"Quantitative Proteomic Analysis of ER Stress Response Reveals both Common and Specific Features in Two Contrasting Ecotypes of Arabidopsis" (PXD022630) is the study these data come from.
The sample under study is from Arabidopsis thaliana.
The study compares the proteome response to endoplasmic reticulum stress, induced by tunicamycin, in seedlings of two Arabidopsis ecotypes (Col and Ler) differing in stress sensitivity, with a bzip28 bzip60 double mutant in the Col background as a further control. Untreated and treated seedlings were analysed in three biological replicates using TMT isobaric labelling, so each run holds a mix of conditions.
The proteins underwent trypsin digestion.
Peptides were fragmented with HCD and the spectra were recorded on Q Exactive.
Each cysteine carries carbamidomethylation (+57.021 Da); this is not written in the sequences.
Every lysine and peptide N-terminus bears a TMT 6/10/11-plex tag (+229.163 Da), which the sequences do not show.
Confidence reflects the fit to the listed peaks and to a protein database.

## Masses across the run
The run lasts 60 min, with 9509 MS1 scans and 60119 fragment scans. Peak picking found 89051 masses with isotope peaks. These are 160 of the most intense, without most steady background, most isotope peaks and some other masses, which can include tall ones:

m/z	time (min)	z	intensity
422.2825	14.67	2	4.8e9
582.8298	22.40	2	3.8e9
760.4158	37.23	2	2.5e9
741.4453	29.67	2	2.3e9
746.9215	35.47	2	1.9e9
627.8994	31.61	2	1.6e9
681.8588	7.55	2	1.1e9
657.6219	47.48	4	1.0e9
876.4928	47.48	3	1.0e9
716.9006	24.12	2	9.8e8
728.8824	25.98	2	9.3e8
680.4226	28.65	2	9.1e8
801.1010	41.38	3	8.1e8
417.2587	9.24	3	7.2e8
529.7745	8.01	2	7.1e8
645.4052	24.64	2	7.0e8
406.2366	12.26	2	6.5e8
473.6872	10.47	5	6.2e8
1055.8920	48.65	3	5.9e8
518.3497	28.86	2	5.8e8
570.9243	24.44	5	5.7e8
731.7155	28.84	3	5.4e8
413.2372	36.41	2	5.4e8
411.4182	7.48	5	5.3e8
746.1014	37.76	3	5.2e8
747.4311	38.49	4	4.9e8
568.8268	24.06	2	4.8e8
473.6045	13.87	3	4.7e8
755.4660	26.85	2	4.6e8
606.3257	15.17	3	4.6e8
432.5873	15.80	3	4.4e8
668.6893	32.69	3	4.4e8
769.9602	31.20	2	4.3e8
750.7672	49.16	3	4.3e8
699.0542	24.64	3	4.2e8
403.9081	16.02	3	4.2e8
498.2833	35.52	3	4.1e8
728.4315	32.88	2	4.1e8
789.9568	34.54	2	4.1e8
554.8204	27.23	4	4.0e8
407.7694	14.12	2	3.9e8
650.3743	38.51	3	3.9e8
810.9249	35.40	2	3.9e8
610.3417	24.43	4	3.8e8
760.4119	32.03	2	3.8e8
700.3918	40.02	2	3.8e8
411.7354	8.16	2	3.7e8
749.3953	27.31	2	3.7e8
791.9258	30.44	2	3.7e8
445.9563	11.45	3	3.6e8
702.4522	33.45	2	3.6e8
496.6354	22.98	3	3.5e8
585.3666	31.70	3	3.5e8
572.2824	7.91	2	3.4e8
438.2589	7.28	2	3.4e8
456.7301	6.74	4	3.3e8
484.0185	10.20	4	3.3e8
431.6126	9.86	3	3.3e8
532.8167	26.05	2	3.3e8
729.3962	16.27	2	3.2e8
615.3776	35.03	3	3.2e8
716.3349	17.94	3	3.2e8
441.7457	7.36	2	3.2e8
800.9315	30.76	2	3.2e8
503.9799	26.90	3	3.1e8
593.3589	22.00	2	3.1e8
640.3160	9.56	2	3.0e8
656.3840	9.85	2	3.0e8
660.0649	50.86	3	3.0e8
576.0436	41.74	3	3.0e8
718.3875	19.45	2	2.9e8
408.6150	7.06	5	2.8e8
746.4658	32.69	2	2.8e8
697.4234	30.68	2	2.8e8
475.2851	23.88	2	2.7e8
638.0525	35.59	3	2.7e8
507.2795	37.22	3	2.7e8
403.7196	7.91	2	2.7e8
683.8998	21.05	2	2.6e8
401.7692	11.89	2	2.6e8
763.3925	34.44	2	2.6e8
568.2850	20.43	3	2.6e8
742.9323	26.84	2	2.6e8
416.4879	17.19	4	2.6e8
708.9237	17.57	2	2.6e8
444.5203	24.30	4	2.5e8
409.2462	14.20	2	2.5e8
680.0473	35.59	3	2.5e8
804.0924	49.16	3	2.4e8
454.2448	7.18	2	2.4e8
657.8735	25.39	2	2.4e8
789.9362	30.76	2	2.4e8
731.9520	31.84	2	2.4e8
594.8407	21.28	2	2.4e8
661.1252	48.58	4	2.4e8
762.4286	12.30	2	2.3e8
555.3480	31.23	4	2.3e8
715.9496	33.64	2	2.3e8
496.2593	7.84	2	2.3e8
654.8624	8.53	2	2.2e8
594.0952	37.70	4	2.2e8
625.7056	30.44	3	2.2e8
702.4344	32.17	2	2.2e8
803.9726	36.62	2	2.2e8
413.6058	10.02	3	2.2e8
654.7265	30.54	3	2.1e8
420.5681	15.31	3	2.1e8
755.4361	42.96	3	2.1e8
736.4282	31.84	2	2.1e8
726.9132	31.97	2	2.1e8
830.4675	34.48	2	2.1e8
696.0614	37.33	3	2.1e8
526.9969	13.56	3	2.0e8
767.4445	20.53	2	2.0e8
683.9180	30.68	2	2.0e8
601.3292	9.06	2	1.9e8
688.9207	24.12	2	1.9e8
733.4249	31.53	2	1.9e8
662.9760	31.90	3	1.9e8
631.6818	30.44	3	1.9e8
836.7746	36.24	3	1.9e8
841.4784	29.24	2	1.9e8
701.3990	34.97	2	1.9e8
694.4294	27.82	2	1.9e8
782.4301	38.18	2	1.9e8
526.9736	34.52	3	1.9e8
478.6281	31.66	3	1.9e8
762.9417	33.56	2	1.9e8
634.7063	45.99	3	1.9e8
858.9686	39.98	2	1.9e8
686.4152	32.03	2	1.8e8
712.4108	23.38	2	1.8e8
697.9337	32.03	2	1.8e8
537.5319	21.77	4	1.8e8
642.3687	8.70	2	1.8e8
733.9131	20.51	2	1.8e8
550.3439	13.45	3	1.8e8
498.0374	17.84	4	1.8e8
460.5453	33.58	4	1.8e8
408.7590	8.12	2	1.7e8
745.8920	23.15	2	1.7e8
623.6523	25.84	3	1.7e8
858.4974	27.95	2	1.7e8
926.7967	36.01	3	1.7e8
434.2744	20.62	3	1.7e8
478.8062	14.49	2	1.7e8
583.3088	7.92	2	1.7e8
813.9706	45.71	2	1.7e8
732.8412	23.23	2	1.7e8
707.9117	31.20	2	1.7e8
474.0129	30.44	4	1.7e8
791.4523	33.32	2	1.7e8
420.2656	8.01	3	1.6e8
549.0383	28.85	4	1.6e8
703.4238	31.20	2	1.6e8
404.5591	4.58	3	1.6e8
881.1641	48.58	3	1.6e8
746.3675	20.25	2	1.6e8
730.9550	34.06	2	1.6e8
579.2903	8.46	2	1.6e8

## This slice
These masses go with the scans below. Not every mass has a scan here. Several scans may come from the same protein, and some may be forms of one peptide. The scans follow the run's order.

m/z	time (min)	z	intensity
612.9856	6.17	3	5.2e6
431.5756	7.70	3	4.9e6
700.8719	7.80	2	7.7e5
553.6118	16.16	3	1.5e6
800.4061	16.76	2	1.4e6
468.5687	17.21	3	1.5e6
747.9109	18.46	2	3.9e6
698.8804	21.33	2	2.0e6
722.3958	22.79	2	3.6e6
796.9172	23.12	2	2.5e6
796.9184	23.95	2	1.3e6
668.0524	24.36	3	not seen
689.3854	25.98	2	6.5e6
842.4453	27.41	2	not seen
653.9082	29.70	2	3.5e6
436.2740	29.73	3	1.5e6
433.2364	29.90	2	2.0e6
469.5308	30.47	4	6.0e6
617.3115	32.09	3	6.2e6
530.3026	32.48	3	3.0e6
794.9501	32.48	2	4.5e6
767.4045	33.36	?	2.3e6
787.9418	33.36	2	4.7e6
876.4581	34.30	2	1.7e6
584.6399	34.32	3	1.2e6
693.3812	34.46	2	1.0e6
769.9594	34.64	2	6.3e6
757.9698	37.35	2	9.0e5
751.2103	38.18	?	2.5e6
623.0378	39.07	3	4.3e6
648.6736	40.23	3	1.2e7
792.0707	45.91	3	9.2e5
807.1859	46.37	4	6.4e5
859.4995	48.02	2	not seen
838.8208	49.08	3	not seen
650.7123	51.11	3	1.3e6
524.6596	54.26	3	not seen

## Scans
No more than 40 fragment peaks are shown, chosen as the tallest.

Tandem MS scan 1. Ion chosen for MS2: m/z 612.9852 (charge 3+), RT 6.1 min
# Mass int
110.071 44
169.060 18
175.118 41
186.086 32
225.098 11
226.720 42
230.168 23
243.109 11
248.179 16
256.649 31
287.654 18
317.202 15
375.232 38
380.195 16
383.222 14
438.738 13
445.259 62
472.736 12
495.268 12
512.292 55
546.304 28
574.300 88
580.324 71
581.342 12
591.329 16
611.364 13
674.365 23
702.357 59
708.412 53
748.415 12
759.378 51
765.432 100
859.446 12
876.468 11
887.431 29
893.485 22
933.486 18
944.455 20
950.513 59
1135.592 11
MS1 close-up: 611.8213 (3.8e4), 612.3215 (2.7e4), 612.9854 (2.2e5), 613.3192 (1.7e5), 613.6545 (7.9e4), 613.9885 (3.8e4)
Leading candidate: SQEQGQGQGPVHSIR
Confidence in the match: firm
Close rivals: -
Source protein: Protein ECERIFERUM 26 (CER26, Q9SVM9)
Labelled peaks:
175.12 → y1
375.23 → y3
512.29 → y4
256.65 → y4(2+)
611.36 → y5
708.41 → y6
765.43 → y7
383.22 → y7(2+)
893.49 → y8
950.51 → y9
1135.59 → y11
317.20 → b1
445.26 → b2
574.30 → b3
702.36 → b4
759.38 → b5
887.43 → b6
944.46 → b7
495.27 → y4-NH3
876.47 → y8-NH3
438.74 → y8-NH3(2+)
933.49 → y9-NH3
546.30 → a3
674.37 → a4
859.45 → a6
186.09 → internal QG
225.10 → internal HS
243.11 → internal GQG
110.07 → imm(H)
230.17 → whole tag

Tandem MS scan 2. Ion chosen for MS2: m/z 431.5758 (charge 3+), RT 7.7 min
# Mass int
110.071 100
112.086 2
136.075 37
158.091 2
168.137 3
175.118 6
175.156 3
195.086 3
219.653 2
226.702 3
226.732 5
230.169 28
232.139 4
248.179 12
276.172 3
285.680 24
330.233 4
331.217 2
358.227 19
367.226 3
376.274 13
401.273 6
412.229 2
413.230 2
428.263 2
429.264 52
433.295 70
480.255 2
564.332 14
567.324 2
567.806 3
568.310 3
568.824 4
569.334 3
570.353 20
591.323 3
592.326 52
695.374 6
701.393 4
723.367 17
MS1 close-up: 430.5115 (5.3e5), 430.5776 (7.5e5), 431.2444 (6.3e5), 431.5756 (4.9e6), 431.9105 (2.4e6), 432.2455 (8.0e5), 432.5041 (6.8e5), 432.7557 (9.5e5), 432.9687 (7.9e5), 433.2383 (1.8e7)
Leading candidate: QAYMHGK
Confidence in the match: firm
Close rivals: -
Source protein: a variant or close relative of Endoplasmin homolog (HSP90-7, Q9STX5)
Labelled peaks:
376.27 → y1
433.30 → y2
570.35 → y3
285.68 → y3(2+)
701.39 → y4
358.23 → b1
429.26 → b2
592.33 → b3
723.37 → b4
330.23 → a1
401.27 → a2
564.33 → a3
695.37 → a4
195.09 → internal HG
110.07 → imm(H)
136.08 → imm(Y)
230.17 → whole tag

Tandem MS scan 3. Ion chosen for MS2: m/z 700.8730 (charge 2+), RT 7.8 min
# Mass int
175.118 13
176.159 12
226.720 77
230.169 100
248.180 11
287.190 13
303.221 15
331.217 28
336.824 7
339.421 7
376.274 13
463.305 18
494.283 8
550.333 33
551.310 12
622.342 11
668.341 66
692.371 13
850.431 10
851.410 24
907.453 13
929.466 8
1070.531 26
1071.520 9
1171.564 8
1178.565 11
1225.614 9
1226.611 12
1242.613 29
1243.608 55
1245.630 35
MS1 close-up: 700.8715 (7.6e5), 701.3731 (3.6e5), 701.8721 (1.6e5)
Leading candidate: TYGANDSSK
Confidence in the match: firm
Close rivals: -
Source protein: Vacuolar sorting protein 39 (VPS39, Q8L5Y0)
Labelled peaks:
376.27 → y1
463.31 → y2
550.33 → y3
850.43 → y6
907.45 → y7
1070.53 → y8
331.22 → b1
494.28 → b2
551.31 → b3
622.34 → b4
851.41 → b6
303.22 → a1
692.37 → parent-NH3(2+)
230.17 → whole tag
1071.52 → y8 iso1

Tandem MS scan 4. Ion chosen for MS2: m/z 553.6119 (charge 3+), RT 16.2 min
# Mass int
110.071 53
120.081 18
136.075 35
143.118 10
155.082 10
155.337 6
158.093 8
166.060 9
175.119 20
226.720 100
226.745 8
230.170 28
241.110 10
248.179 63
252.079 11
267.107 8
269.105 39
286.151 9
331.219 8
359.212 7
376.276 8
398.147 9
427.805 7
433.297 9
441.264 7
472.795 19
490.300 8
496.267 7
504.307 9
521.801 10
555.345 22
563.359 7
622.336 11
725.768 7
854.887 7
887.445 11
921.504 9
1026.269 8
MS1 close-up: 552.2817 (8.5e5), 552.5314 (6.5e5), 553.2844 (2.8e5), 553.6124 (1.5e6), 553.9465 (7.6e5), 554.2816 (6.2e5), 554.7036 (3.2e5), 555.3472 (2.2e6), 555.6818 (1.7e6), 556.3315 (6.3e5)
Leading candidate: none found

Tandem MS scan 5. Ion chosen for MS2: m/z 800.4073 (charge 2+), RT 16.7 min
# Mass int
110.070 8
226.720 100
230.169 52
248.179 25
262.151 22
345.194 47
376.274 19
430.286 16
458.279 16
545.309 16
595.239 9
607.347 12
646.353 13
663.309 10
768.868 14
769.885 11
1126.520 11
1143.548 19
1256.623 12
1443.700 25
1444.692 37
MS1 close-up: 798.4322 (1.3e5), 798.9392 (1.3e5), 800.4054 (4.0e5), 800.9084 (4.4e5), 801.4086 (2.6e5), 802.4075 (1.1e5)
Leading candidate: DLSTMSECAK
Confidence in the match: firm
Close rivals: -
Source protein: Exocyst complex component SEC10a (SEC10a, X5JA13) (or a close relative)
Labelled peaks:
376.27 → y1
607.35 → y3
345.19 → b1
458.28 → b2
545.31 → b3
646.35 → b4
430.29 → a2
230.17 → whole tag

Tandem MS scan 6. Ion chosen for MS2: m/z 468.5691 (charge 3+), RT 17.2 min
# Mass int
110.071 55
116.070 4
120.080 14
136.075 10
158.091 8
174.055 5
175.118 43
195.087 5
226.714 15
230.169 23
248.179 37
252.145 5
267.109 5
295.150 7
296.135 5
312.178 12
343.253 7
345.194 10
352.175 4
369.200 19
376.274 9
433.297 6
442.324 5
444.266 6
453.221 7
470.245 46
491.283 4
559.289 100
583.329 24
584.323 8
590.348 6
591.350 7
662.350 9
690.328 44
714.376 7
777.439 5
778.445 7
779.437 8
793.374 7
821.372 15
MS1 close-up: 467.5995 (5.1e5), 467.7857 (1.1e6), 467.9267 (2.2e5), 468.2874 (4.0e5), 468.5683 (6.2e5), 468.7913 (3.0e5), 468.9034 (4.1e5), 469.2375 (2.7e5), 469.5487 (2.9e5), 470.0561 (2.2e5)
Leading candidate: DVDMMITGHR
Confidence in the match: firm
Close rivals: -
Source protein: Xanthine dehydrogenase 1 (XDH1, Q8GUQ8) (or a close relative)
Labelled peaks:
175.12 → y1
312.18 → y2
369.20 → y3
470.25 → y4
583.33 → y5
714.38 → y6
345.19 → b1
444.27 → b2
559.29 → b3
690.33 → b4
821.37 → b5
158.09 → y1-NH3
295.15 → y2-NH3
352.18 → y3-NH3
453.22 → y4-NH3
793.37 → a5
195.09 → internal GH
296.14 → internal TGH
110.07 → imm(H)
230.17 → whole tag
584.32 → y5 iso1

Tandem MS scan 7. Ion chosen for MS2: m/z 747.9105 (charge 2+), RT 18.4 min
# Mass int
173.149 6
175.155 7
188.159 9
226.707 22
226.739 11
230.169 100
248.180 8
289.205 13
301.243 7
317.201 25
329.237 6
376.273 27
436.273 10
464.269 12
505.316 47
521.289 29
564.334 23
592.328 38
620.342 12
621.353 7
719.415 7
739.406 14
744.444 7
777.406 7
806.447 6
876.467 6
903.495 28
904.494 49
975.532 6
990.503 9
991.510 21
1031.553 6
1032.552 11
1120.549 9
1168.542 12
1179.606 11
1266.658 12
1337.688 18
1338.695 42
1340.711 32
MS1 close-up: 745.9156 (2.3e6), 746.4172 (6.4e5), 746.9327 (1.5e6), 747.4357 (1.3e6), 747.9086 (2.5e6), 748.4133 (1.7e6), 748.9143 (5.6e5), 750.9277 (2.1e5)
Leading candidate: SFGAPSVDEK
Confidence in the match: firm
Close rivals: -
Source protein: Exocyst complex component SEC10a (SEC10a, X5JA13) (or a close relative)
Labelled peaks:
376.27 → y1
505.32 → y2
620.34 → y3
719.42 → y4
806.45 → y5
903.50 → y6
1031.55 → y8
317.20 → b1
464.27 → b2
521.29 → b3
592.33 → b4
990.50 → b8
289.21 → a1
436.27 → a2
564.33 → a4
230.17 → whole tag
621.35 → y3 iso1

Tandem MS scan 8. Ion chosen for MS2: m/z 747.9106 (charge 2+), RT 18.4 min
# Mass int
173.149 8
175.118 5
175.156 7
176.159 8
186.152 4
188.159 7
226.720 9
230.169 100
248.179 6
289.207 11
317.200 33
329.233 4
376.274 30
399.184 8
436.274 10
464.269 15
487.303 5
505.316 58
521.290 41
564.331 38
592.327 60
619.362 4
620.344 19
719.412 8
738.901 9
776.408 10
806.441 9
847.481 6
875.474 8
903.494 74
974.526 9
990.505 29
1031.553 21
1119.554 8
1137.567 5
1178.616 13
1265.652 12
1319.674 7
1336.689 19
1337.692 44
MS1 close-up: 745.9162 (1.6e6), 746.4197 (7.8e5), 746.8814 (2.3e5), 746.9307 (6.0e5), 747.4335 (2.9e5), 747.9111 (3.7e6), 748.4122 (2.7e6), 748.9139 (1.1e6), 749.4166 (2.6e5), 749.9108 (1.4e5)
The same precursor as scan 7 and at about the same time. Shared peaks include that scan's b8, y1, y2, y3, y4, y5, y6 and y8.
Leading candidate: SFGAPSVDEK
Confidence in the match: firm
Close rivals: -
Source protein: Exocyst complex component SEC10a (SEC10a, X5JA13) (or a close relative)
Labelled peaks:
376.27 → y1
505.32 → y2
620.34 → y3
719.41 → y4
806.44 → y5
903.49 → y6
974.53 → y7
1031.55 → y8
1178.62 → y9
317.20 → b1
464.27 → b2
521.29 → b3
592.33 → b4
776.41 → b6
875.47 → b7
990.51 → b8
1119.55 → b9
487.30 → y2-H2O
289.21 → a1
436.27 → a2
564.33 → a4
847.48 → a7
738.90 → parent-H2O(2+)
399.18 → internal PSVD
230.17 → whole tag

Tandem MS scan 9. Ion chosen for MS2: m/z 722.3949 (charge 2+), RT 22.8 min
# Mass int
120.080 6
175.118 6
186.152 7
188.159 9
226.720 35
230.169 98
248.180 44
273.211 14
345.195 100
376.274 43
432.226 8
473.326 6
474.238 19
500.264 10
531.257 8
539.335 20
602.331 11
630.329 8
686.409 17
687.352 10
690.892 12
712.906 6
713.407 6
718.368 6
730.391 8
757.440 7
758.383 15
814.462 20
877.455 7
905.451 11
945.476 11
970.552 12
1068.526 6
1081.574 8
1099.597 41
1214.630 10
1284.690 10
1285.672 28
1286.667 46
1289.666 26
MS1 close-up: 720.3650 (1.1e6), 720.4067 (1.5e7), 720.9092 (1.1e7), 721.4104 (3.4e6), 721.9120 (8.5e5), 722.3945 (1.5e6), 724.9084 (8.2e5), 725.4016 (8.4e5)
Leading candidate: N[+0.9840]EGVGAFYK
Confidence in the match: firm
Close rivals: -
Source protein: Mitochondrial dicarboxylate/tricarboxylate transporter DTC (DTC, Q9C5M0)
Labelled peaks:
376.27 → y1
539.34 → y2
686.41 → y3
757.44 → y4
814.46 → y5
970.55 → y7
1099.60 → y8
345.20 → b1
474.24 → b2
531.26 → b3
630.33 → b4
687.35 → b5
758.38 → b6
905.45 → b7
1068.53 → b8
1081.57 → y8-H2O
602.33 → a4
730.39 → a6
877.46 → a7
120.08 → imm(F)
230.17 → whole tag

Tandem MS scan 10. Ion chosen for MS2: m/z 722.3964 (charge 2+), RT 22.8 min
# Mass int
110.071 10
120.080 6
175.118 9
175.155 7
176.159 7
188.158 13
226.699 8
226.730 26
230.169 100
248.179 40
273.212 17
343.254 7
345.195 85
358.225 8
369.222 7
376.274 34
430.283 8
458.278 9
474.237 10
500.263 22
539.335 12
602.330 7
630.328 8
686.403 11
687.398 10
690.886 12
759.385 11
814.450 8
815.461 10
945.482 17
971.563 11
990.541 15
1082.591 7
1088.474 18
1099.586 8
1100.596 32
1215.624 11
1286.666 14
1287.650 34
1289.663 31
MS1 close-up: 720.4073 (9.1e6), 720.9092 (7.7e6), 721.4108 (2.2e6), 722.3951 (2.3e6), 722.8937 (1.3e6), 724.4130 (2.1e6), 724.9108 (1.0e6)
The same precursor as scan 9 and at about the same time. The peaks in common include scan 9's b1, b2, b4, y1, y2, y3 and y8.
Leading candidate: N[+0.9840]EGVGAFYK
Confidence in the match: firm
Close rivals: -
Source protein: Mitochondrial dicarboxylate/tricarboxylate transporter DTC (DTC, Q9C5M0)
Labelled peaks:
376.27 → y1
539.34 → y2
686.40 → y3
1099.59 → y8
345.20 → b1
474.24 → b2
630.33 → b4
602.33 → a4
120.08 → imm(F)
230.17 → whole tag
687.40 → y3 iso1

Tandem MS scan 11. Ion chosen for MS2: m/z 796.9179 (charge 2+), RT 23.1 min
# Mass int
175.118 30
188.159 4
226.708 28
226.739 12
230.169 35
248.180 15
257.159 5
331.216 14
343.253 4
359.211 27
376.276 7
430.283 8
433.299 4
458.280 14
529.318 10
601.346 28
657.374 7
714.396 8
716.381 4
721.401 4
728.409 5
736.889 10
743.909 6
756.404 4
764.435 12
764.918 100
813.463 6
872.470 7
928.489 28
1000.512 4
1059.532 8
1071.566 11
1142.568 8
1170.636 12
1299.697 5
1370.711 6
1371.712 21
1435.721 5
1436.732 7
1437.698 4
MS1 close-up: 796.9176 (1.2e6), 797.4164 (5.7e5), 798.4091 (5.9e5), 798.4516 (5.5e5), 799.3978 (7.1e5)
Leading candidate: EVAQGVDMM[+15.9949]IVR
Confidence in the match: fair
Close rivals: EVAQGVDM[+15.9949]MIVR - speculative
Same sequence; the site is what is uncertain.
Source protein: 3-isopropylmalate dehydrogenase 3, chloroplastic (IMDH3, Q9SA14)
Labelled peaks for the leading candidate:
175.12 → y1
359.21 → b1
458.28 → b2
529.32 → b3
657.37 → b4
714.40 → b5
813.46 → b6
928.49 → b7
1059.53 → b8
257.16 → y2-NH3
601.35 → y5-CH4SO
716.38 → y6-CH4SO
872.47 → y8-CH4SO
1000.51 → y9-CH4SO
1071.57 → y10-CH4SO
1170.64 → y11-CH4SO
1142.57 → b9-CH4SO
331.22 → a1
430.28 → a2
764.92 → parent-CH4SO(2+)
230.17 → whole tag

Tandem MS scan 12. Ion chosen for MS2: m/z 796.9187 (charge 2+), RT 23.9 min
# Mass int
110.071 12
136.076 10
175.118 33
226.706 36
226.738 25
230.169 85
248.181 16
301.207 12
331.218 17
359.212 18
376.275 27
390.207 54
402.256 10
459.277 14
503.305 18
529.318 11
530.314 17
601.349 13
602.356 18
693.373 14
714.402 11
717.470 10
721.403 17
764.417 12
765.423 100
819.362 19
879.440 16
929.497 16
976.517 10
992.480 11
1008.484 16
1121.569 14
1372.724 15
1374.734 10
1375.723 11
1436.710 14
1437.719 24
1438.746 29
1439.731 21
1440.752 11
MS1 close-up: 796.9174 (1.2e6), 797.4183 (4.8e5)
Leading candidate: EVAQGVDM[+15.9949]MIVR
Confidence in the match: tentative
Close rivals: EVAQGVDMM[+15.9949]IVR - tentative
Same sequence; the site is what is uncertain.
Source protein: 3-isopropylmalate dehydrogenase 3, chloroplastic (IMDH3, Q9SA14)
Labelled peaks for the leading candidate:
175.12 → y1
879.44 → y7
359.21 → b1
529.32 → b3
714.40 → b5
601.35 → y5-CH4SO
331.22 → a1
230.17 → whole tag

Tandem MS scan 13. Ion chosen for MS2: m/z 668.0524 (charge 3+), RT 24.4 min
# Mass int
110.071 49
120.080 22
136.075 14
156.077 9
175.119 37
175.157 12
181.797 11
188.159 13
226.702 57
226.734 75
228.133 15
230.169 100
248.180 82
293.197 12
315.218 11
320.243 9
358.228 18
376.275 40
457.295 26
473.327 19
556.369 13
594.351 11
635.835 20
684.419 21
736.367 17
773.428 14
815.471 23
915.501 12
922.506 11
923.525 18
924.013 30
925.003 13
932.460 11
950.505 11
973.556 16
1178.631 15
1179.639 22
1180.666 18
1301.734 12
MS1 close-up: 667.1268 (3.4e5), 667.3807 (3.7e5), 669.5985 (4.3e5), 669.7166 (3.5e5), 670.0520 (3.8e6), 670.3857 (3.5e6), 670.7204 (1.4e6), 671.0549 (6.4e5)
Leading candidate: QVVQMLTGSAERPK
Confidence in the match: firm
Close rivals: -
Source protein: VQ motif-containing protein 4 (VQ4, Q5M750)
Labelled peaks:
376.28 → y1
473.33 → y2
315.22 → y3(2+)
973.56 → y7
594.35 → y9(2+)
773.43 → y12(2+)
358.23 → b1
457.30 → b2
556.37 → b3
684.42 → b4
815.47 → b5
230.17 → whole tag

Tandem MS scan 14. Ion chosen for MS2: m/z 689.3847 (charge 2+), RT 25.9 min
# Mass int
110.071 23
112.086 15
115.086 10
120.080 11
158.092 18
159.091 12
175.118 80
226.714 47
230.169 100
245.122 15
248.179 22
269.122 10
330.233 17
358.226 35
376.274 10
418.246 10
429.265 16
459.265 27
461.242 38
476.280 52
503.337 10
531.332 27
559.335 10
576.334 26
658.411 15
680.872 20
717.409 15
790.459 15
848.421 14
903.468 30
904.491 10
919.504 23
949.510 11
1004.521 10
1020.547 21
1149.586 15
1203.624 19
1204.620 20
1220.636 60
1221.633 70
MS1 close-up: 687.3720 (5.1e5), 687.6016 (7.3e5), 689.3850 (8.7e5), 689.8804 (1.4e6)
Leading candidate: QAFLTELGNR
Confidence in the match: firm
Close rivals: -
Source protein: Exocyst complex component SEC10a (SEC10a, X5JA13) (or a close relative)
Labelled peaks:
175.12 → y1
459.27 → y4
949.51 → y8
1020.55 → y9
358.23 → b1
429.27 → b2
576.33 → b3
790.46 → b5
919.50 → b6
158.09 → y1-NH3
330.23 → a1
680.87 → parent-NH3(2+)
112.09 → imm(R-NH3)
120.08 → imm(F)
230.17 → whole tag

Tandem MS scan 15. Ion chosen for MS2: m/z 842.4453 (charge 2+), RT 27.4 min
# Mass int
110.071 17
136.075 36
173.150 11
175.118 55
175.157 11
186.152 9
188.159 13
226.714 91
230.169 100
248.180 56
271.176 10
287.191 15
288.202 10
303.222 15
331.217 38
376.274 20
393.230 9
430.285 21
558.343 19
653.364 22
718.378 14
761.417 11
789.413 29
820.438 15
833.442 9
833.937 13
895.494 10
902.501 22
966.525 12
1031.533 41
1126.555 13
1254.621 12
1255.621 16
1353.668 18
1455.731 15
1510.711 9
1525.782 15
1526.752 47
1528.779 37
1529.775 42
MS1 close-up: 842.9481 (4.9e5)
Leading candidate: TVQCALEYTTLR
Confidence in the match: firm
Close rivals: -
Source protein: DNA-directed RNA polymerase II subunit RPB1 (NRPB1, P18616)
Labelled peaks:
175.12 → y1
288.20 → y2
653.36 → y5
895.49 → y7
966.53 → y8
1126.56 → y9
1254.62 → y10
1353.67 → y11
331.22 → b1
430.29 → b2
558.34 → b3
718.38 → b4
789.41 → b5
902.50 → b6
1031.53 → b7
271.18 → y2-NH3
303.22 → a1
761.42 → a5
833.44 → parent-H2O(2+)
833.94 → parent-NH3(2+)
136.08 → imm(Y)
230.17 → whole tag
1255.62 → y10 iso1

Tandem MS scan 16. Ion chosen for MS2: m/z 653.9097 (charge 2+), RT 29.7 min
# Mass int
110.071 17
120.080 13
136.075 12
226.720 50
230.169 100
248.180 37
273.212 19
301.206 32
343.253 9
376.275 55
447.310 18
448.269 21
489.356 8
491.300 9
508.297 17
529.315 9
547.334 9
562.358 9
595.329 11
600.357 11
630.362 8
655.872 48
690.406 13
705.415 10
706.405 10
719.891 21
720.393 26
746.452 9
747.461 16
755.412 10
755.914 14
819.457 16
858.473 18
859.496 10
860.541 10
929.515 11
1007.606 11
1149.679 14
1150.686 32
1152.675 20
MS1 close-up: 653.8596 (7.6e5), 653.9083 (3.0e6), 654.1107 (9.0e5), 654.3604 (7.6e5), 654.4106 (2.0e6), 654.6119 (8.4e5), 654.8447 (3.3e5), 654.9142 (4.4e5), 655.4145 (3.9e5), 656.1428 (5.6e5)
Leading candidate: AFIEQLK
Confidence in the match: good
Close rivals: AFLEQLK - speculative
Mass alone cannot separate the I and L versions.
Source protein: Xanthine dehydrogenase 1 (XDH1, Q8GUQ8) (or a close relative)
Labelled peaks for the leading candidate:
376.28 → y1
489.36 → y2
746.45 → y4
301.21 → b1
448.27 → b2
690.41 → b4
273.21 → a1
120.08 → imm(F)
230.17 → whole tag

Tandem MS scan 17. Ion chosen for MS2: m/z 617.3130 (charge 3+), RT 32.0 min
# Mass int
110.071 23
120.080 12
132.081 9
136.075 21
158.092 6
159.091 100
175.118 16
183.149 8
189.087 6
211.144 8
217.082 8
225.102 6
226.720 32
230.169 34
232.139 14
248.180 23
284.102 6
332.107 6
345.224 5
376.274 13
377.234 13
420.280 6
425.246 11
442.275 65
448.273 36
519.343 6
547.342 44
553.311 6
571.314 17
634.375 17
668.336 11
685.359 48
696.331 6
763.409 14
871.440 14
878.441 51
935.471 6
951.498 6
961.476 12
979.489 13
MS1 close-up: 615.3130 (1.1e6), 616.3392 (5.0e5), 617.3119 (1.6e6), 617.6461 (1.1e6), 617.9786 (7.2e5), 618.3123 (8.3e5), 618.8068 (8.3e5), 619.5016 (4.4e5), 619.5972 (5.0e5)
Leading candidate: FAVSEDTWNEPLGR
Confidence in the match: firm
Close rivals: -
Source protein: Endoplasmin homolog (HSP90-7, Q9STX5)
Labelled peaks:
175.12 → y1
232.14 → y2
345.22 → y3
442.28 → y4
571.31 → y5
685.36 → y6
871.44 → y7
377.23 → b1
448.27 → b2
547.34 → b3
634.38 → b4
763.41 → b5
878.44 → b6
979.49 → b7
158.09 → y1-NH3
425.25 → y4-NH3
553.31 → y5-H2O
668.34 → y6-NH3
961.48 → b7-H2O
420.28 → a2
519.34 → a3
951.50 → a7
183.15 → internal PL-CO
189.09 → internal SE-CO
211.14 → internal PL
217.08 → internal SE
332.11 → internal SED
120.08 → imm(F)
159.09 → imm(W)
230.17 → whole tag

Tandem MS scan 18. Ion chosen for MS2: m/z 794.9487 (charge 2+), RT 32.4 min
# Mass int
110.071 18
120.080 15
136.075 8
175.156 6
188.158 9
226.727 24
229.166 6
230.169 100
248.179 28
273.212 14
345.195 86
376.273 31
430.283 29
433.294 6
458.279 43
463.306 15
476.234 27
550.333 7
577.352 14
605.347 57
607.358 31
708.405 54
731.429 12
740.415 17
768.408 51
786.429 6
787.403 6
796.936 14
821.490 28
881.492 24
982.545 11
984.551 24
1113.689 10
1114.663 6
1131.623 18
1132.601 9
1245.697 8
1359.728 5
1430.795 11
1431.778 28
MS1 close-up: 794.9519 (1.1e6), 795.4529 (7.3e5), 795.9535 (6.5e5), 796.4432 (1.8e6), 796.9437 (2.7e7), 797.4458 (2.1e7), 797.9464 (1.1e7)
Leading candidate: DIFYITGSSK
Confidence in the match: firm
Close rivals: -
Source protein: Endoplasmin homolog (HSP90-7, Q9STX5)
Labelled peaks:
376.27 → y1
463.31 → y2
550.33 → y3
607.36 → y4
708.41 → y5
821.49 → y6
984.55 → y7
1131.62 → y8
345.20 → b1
458.28 → b2
605.35 → b3
768.41 → b4
881.49 → b5
982.55 → b6
430.28 → a2
577.35 → a3
740.42 → a4
786.43 → parent-NH3(2+)
120.08 → imm(F)
136.08 → imm(Y)
230.17 → whole tag

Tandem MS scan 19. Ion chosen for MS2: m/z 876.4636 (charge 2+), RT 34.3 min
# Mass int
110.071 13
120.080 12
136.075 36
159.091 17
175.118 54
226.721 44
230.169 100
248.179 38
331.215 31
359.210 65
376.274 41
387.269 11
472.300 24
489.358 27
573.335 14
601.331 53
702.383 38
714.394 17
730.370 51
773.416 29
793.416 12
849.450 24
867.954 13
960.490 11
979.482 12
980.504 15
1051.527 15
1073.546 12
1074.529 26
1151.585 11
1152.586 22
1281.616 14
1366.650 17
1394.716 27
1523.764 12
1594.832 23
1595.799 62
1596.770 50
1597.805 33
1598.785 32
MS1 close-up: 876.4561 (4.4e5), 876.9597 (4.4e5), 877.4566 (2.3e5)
Leading candidate: ELETAWGGYELVR
Confidence in the match: good
Close rivals: -
Source protein: hypothetical protein (At4g22530, A0A384KVM0)
Labelled peaks:
175.12 → y1
387.27 → y3
793.42 → y7
979.48 → y8
1151.59 → y10
359.21 → b1
472.30 → b2
601.33 → b3
702.38 → b4
773.42 → b5
1073.55 → b8
331.22 → a1
573.34 → a3
867.95 → parent-NH3(2+)
136.08 → imm(Y)
159.09 → imm(W)
230.17 → whole tag

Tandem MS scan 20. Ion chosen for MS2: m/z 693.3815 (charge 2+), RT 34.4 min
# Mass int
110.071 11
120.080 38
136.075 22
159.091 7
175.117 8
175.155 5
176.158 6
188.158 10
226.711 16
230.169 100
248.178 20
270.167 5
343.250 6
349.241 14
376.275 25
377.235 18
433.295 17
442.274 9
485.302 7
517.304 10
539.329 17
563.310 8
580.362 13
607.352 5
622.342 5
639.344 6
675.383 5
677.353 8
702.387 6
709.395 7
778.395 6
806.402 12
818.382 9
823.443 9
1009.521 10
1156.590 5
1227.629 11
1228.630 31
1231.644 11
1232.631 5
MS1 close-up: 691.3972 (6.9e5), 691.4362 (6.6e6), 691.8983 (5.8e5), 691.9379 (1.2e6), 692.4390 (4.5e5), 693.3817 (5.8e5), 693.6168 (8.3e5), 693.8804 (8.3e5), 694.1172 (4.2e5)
Leading candidate: FWNEFGK
Confidence in the match: firm
Close rivals: -
Source protein: Endoplasmin homolog (HSP90-7, Q9STX5)
Labelled peaks:
376.28 → y1
433.30 → y2
580.36 → y3
709.40 → y4
823.44 → y5
1009.52 → y6
377.24 → b1
563.31 → b2
677.35 → b3
806.40 → b4
349.24 → a1
778.40 → a4
120.08 → imm(F)
159.09 → imm(W)
230.17 → whole tag

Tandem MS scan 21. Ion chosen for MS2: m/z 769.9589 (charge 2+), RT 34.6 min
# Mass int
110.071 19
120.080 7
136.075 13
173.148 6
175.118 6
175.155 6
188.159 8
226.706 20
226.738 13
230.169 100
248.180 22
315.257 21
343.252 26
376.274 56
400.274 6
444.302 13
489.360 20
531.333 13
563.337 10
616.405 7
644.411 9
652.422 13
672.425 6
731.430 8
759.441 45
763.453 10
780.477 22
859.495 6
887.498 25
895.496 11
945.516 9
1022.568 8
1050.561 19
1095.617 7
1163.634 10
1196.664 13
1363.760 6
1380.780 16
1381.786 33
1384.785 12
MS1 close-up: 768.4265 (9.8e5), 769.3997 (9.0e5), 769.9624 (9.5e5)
Leading candidate: LTSLDQYIK
Confidence in the match: firm
Close rivals: -
Source protein: Endoplasmin homolog (HSP90-7, Q9STX5)
Labelled peaks:
376.27 → y1
489.36 → y2
652.42 → y3
780.48 → y4
895.50 → y5
1095.62 → y7
1196.66 → y8
343.25 → b1
444.30 → b2
531.33 → b3
644.41 → b4
759.44 → b5
887.50 → b6
1050.56 → b7
1163.63 → b8
763.45 → y4-NH3
315.26 → a1
859.50 → a6
1022.57 → a7
136.08 → imm(Y)
230.17 → whole tag

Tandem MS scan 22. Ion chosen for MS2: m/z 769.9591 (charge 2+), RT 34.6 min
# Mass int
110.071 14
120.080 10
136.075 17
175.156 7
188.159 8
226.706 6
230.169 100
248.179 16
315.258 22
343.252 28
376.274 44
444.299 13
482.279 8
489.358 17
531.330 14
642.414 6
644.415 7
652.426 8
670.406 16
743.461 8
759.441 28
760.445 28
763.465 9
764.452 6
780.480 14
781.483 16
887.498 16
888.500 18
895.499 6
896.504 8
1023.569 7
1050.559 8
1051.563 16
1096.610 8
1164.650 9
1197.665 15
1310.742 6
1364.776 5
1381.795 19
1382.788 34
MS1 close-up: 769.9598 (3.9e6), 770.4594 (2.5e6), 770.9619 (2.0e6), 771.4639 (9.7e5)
Same precursor as scan 21 and at about the same time. The peaks in common include scan 21's b5, b6, b7, y1, y2, y3, y4 and y5.
Leading candidate: LTSLDQYIK
Confidence in the match: firm
Close rivals: -
Source protein: Endoplasmin homolog (HSP90-7, Q9STX5)
Labelled peaks:
376.27 → y1
489.36 → y2
652.43 → y3
780.48 → y4
895.50 → y5
343.25 → b1
444.30 → b2
531.33 → b3
644.42 → b4
759.44 → b5
887.50 → b6
1050.56 → b7
315.26 → a1
136.08 → imm(Y)
230.17 → whole tag

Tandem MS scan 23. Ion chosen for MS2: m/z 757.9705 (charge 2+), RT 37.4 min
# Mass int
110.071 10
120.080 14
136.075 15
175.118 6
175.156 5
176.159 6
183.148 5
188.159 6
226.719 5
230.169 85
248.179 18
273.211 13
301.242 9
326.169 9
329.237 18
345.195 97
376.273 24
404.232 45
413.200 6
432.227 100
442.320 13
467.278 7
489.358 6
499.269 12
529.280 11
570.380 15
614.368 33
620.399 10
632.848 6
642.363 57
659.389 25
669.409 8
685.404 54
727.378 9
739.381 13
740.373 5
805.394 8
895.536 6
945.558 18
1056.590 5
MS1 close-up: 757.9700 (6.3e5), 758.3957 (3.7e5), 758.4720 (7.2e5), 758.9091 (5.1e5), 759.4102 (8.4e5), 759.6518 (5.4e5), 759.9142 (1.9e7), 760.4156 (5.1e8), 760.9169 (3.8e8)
Leading candidate: VIQPIDMIK
Confidence in the match: firm
Close rivals: -
Source protein: Mitochondrial dicarboxylate/tricarboxylate transporter DTC (DTC, Q9C5M0)
Labelled peaks:
376.27 → y1
489.36 → y2
620.40 → y3
945.56 → y6
329.24 → b1
442.32 → b2
570.38 → b3
895.54 → b6
1056.59 → y7-NH3
301.24 → a1
230.17 → whole tag

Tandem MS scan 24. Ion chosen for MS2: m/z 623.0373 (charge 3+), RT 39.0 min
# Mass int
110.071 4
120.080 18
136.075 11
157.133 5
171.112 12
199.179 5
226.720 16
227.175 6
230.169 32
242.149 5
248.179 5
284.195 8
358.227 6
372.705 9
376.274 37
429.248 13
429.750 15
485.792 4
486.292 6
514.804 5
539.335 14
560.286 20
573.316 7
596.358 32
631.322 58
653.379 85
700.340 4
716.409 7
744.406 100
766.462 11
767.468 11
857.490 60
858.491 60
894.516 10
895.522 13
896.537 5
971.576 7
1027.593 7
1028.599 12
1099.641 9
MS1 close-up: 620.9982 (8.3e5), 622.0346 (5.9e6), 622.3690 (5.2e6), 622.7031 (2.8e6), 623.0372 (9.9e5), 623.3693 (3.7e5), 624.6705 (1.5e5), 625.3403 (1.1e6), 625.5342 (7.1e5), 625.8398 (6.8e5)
Leading candidate: QSDAILLGAIGGYK via the M+3 peak
Confidence in the match: firm
Close rivals: -
Source protein: 3-isopropylmalate dehydrogenase 3, chloroplastic (IMDH3, Q9SA14)
Labelled peaks:
376.27 → y1
539.34 → y2
596.36 → y3
653.38 → y4
766.46 → y5
894.52 → y7
358.23 → b1
560.29 → b3
631.32 → b4
744.41 → b5
857.49 → b6
1027.59 → b8
716.41 → a5
171.11 → internal LG
199.18 → internal IL-CO
227.18 → internal IL
242.15 → internal LGA
284.20 → internal LLG
136.08 → imm(Y)
230.17 → whole tag
767.47 → y5 iso1
858.49 → b6 iso1
895.52 → y7 iso1
896.54 → y7 iso2
1028.60 → b8 iso1

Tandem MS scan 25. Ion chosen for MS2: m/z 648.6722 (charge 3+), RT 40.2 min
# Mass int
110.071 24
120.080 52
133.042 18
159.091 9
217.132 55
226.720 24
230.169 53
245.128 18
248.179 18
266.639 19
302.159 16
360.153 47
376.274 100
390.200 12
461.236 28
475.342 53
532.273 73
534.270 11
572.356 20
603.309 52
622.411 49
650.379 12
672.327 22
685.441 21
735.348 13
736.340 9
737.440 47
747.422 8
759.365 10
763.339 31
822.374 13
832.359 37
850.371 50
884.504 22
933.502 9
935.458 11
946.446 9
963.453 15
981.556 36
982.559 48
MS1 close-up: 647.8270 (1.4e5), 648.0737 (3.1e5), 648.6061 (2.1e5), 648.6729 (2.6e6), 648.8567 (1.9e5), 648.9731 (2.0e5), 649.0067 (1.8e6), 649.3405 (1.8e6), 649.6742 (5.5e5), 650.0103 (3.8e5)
Leading candidate: CAAACSLPFDFVK
Confidence in the match: firm
Close rivals: -
Source protein: Mitochondrial dicarboxylate/tricarboxylate transporter DTC (DTC, Q9C5M0)
Labelled peaks:
376.27 → y1
475.34 → y2
622.41 → y3
737.44 → y4
884.50 → y5
981.56 → y6
390.20 → b1
461.24 → b2
532.27 → b3
603.31 → b4
763.34 → b5
850.37 → b6
963.45 → b7
832.36 → b6-H2O
735.35 → a5
822.37 → a6
935.46 → a7
217.13 → internal PF-CO
245.13 → internal PF
360.15 → internal PFD
120.08 → imm(F)
133.04 → imm(C(cam))
230.17 → whole tag
736.34 → a5 iso1

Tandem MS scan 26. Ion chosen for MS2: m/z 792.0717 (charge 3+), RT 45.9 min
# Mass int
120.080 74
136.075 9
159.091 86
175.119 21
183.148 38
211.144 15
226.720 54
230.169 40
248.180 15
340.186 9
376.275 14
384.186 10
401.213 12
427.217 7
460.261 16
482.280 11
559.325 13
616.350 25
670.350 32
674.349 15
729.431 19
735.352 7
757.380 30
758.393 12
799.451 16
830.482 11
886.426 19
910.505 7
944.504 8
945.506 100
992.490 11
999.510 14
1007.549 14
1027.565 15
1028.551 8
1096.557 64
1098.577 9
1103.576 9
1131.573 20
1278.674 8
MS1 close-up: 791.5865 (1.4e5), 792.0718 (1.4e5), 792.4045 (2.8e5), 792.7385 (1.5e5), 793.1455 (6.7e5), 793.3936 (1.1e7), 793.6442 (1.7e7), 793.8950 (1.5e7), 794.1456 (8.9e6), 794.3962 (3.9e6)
Leading candidate: TEVGLTDWFPLESPATPER
Confidence in the match: firm
Close rivals: -
Source protein: Xanthine dehydrogenase 1 (XDH1, Q8GUQ8)
Labelled peaks:
175.12 → y1
401.21 → y3
670.35 → y6
757.38 → y7
886.43 → y8
999.51 → y9
1096.56 → y10
460.26 → b2
559.33 → b3
616.35 → b4
729.43 → b5
830.48 → b6
945.51 → b7
1131.57 → b8
384.19 → y3-NH3
1103.58 → a8
183.15 → internal PL-CO
211.14 → internal PL
340.19 → internal PLE
427.22 → internal PLES
120.08 → imm(F)
159.09 → imm(W)
230.17 → whole tag
758.39 → y7 iso1

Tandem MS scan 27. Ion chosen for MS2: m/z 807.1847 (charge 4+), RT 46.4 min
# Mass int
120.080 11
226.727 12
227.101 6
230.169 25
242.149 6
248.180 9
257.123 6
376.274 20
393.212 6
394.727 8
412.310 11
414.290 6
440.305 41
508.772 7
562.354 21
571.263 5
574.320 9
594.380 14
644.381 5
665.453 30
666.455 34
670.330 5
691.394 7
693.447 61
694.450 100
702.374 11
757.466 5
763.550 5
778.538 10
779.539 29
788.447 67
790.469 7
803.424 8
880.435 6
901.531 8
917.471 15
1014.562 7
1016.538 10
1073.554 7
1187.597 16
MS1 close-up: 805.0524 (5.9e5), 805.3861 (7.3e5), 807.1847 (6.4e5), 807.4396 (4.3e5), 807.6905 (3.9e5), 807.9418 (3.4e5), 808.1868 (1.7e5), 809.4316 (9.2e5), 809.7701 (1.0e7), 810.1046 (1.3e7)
Leading candidate: LACQTNVGNPDSTGLVVIQQLPEWK
Confidence in the match: firm
Close rivals: -
Source protein: Photosynthetic NDH subunit of subcomplex B 3, chloroplastic (PNSB3, Q9LU21)
Labelled peaks:
376.27 → y1
562.35 → y2
691.39 → y3
788.45 → y4
394.73 → y4(2+)
901.53 → y5
414.29 → b2
574.32 → b3
702.37 → b4
803.42 → b5
917.47 → b6
1016.54 → b7
1073.55 → b8
1187.60 → b9
571.26 → internal PDSTGL
230.17 → whole tag

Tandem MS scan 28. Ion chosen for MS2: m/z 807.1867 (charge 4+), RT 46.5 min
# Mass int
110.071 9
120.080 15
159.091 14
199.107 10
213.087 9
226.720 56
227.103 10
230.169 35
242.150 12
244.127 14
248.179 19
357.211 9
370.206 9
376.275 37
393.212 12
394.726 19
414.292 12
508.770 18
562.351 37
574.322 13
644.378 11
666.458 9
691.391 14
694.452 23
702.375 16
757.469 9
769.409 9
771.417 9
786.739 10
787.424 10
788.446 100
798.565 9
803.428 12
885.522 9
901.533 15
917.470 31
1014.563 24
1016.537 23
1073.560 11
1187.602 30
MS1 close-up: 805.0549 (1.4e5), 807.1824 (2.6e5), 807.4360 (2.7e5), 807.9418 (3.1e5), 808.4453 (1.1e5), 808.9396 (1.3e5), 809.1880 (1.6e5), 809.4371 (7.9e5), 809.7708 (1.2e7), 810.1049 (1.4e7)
Same precursor as scan 27 and at about the same time. Shared peaks include scan 27's b8, b9, y1, y2, y3, y4, y4(2+) and y5.
Leading candidate: LACQTNVGNPDSTGLVVIQQLPEWK
Confidence in the match: firm
Close rivals: -
Source protein: Photosynthetic NDH subunit of subcomplex B 3, chloroplastic (PNSB3, Q9LU21)
Labelled peaks:
376.28 → y1
562.35 → y2
691.39 → y3
788.45 → y4
394.73 → y4(2+)
901.53 → y5
414.29 → b2
574.32 → b3
702.38 → b4
803.43 → b5
917.47 → b6
1016.54 → b7
1073.56 → b8
1187.60 → b9
771.42 → y4-NH3
199.11 → internal PE-CO
213.09 → internal PD
227.10 → internal PE
242.15 → internal IQ
370.21 → internal IQQ
159.09 → imm(W)
230.17 → whole tag

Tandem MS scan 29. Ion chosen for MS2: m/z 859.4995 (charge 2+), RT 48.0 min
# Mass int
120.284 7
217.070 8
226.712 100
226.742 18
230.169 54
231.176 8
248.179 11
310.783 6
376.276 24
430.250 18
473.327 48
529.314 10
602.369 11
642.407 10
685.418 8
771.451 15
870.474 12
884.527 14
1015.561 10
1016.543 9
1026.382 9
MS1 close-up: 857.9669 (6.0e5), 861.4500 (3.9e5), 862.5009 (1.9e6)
Leading candidate: AEVLELMMVPK
Confidence in the match: firm
Close rivals: -
Source protein: DNA-directed RNA polymerase II subunit RPB1 (NRPB1, P18616)
Labelled peaks:
376.28 → y1
473.33 → y2
430.25 → b2
529.31 → b3
642.41 → b4
771.45 → b5
884.53 → b6
1015.56 → b7
685.42 → y4-H2O
230.17 → whole tag
231.18 → whole tag iso1

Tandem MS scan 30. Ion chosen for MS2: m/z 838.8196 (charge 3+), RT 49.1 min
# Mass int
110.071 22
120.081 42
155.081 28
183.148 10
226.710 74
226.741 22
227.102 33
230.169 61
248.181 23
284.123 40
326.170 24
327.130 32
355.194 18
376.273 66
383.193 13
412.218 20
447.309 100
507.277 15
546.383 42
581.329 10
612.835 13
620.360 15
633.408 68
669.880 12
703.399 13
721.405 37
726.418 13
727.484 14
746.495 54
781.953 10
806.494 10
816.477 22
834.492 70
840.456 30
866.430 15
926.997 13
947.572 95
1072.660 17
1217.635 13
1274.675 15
Leading candidate: YNITLLPGDGIGPEVISVAK
Confidence in the match: firm
Close rivals: -
Source protein: 3-isopropylmalate dehydrogenase 3, chloroplastic (IMDH3, Q9SA14)
Labelled peaks:
376.27 → y1
447.31 → y2
546.38 → y3
633.41 → y4
746.50 → y5
507.28 → b2
620.36 → b3
721.41 → b4
834.49 → b5
947.57 → b6
703.40 → b4-H2O
816.48 → b5-H2O
806.49 → a5
155.08 → internal PG
227.10 → internal PE
284.12 → internal GPE
326.17 → internal PEV
327.13 → internal PGDG
383.19 → internal LPGD
230.17 → whole tag

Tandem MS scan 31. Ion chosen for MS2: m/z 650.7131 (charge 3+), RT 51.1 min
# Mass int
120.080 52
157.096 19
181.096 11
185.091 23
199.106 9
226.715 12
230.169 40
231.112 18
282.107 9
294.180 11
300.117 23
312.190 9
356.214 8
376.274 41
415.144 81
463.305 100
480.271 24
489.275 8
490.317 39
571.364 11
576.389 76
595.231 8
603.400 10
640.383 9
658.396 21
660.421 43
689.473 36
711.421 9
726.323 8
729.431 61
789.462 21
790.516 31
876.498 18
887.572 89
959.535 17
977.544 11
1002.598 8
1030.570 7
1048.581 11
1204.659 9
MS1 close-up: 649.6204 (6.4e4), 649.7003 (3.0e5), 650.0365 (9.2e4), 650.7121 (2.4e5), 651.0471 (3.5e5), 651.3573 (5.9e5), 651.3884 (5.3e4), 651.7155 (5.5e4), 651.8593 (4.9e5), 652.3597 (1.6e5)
Leading candidate: VLESAFTALEGLNK
Confidence in the match: firm
Close rivals: -
Source protein: Exocyst complex component SEC10a (SEC10a, X5JA13) (or a close relative)
Labelled peaks:
376.27 → y1
490.32 → y2
603.40 → y3
660.42 → y4
789.46 → y5
571.36 → b3
658.40 → b4
729.43 → b5
876.50 → b6
977.54 → b7
1048.58 → b8
640.38 → b4-H2O
711.42 → b5-H2O
959.54 → b7-H2O
1030.57 → b8-H2O
120.08 → imm(F)
230.17 → whole tag

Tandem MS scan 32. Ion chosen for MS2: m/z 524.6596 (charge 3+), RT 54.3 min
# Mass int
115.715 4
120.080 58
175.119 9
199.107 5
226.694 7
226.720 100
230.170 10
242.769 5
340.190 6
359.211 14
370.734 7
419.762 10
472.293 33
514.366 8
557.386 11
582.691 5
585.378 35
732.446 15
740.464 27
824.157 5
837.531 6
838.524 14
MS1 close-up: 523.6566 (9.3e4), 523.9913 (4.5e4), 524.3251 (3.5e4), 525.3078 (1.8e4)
Leading candidate: ELIFPPELLLR via the M+3 peak
Confidence in the match: firm
Close rivals: -
Source protein: Xanthine dehydrogenase 1 (XDH1, Q8GUQ8) (or a close relative)
Labelled peaks:
175.12 → y1
514.37 → y4
740.46 → y6
370.73 → y6(2+)
837.53 → y7
359.21 → b1
472.29 → b2
585.38 → b3
732.45 → b4
557.39 → a3
340.19 → internal PEL
120.08 → imm(F)
230.17 → whole tag
838.52 → y7 iso1

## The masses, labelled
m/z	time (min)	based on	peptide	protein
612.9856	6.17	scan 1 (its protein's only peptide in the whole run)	SQEQGQGQGPVHSIR	CER26 (rests on one peptide)
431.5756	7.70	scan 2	QAYMHGK	a variant or close relative of HSP90-7
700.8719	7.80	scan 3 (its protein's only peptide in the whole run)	TYGANDSSK	VPS39 (rests on one peptide)
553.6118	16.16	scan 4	unknown	-
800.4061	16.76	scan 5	DLSTMSECAK	SEC10a (or a close relative)
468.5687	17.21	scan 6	DVDMMITGHR	XDH1 (or a close relative)
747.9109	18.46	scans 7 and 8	SFGAPSVDEK	SEC10a (or a close relative)
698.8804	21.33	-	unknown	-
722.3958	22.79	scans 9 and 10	N[+0.9840]EGVGAFYK	DTC
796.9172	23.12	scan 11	EVAQGVDMM[+15.9949]IVR (site uncertain)	IMDH3
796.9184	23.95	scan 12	EVAQGVDM[+15.9949]MIVR (site uncertain)	IMDH3
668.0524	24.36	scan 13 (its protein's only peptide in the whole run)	QVVQMLTGSAERPK	VQ4 (rests on one peptide)
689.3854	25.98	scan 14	QAFLTELGNR	SEC10a (or a close relative)
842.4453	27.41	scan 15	TVQCALEYTTLR	NRPB1
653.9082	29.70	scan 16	AFIEQLK	XDH1 (or a close relative)
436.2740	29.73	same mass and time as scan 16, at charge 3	AFIEQLK	XDH1 (or a close relative)
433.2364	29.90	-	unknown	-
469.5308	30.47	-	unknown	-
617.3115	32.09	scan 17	FAVSEDTWNEPLGR	HSP90-7
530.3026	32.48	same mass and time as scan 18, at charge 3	DIFYITGSSK	HSP90-7
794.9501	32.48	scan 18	DIFYITGSSK	HSP90-7
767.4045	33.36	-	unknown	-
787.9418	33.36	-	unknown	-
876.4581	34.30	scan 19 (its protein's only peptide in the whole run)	ELETAWGGYELVR	hypothetical protein (A0A384KVM0) (rests on one peptide)
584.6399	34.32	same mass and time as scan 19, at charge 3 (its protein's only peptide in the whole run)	ELETAWGGYELVR	hypothetical protein (A0A384KVM0) (rests on one peptide)
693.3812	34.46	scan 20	FWNEFGK	HSP90-7
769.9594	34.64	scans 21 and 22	LTSLDQYIK	HSP90-7
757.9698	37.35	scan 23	VIQPIDMIK	DTC
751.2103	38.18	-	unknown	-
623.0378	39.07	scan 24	QSDAILLGAIGGYK via the M+3 peak	IMDH3
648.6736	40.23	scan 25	CAAACSLPFDFVK	DTC
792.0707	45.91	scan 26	TEVGLTDWFPLESPATPER	XDH1
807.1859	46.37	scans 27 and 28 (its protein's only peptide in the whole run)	LACQTNVGNPDSTGLVVIQQLPEWK	PNSB3 (rests on one peptide)
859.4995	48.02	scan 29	AEVLELMMVPK	NRPB1
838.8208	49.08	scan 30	YNITLLPGDGIGPEVISVAK	IMDH3
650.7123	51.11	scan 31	VLESAFTALEGLNK	SEC10a (or a close relative)
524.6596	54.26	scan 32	ELIFPPELLLR via the M+3 peak	XDH1 (or a close relative)

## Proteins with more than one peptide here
- Scans 2, 17, 18, 20, 21 and 22: 5 peptides of Endoplasmin homolog (HSP90-7, Q9STX5) or of its close relatives.
- Scans 5, 7, 8, 14 and 31: 4 peptides of Exocyst complex component SEC10a (SEC10a, X5JA13). These scans cover residues 276-285, 699-722 and 757-766 of its 825 residues. Each could also come from a close relative.
- Scans 6, 16, 26 and 32: 4 peptides of Xanthine dehydrogenase 1 (XDH1, Q8GUQ8). These scans cover residues 239-249, 357-363, 859-868 and 1319-1337 of its 1361 residues. 3 of the peptides could also come from a close relative.
- Scans 9, 10, 23 and 25: 3 peptides of Mitochondrial dicarboxylate/tricarboxylate transporter DTC (DTC, Q9C5M0). These scans cover residues 31-39, 59-67 and 217-229 of its 298 residues.
- Scans 11, 12, 24 and 30: 3 peptides of 3-isopropylmalate dehydrogenase 3, chloroplastic (IMDH3, Q9SA14). These scans cover residues 44-63, 106-119 and 164-175 of its 404 residues.
- Scans 15 and 29: 2 peptides of DNA-directed RNA polymerase II subunit RPB1 (NRPB1, P18616). These scans cover residues 513-523 and 1153-1164 of its 1839 residues.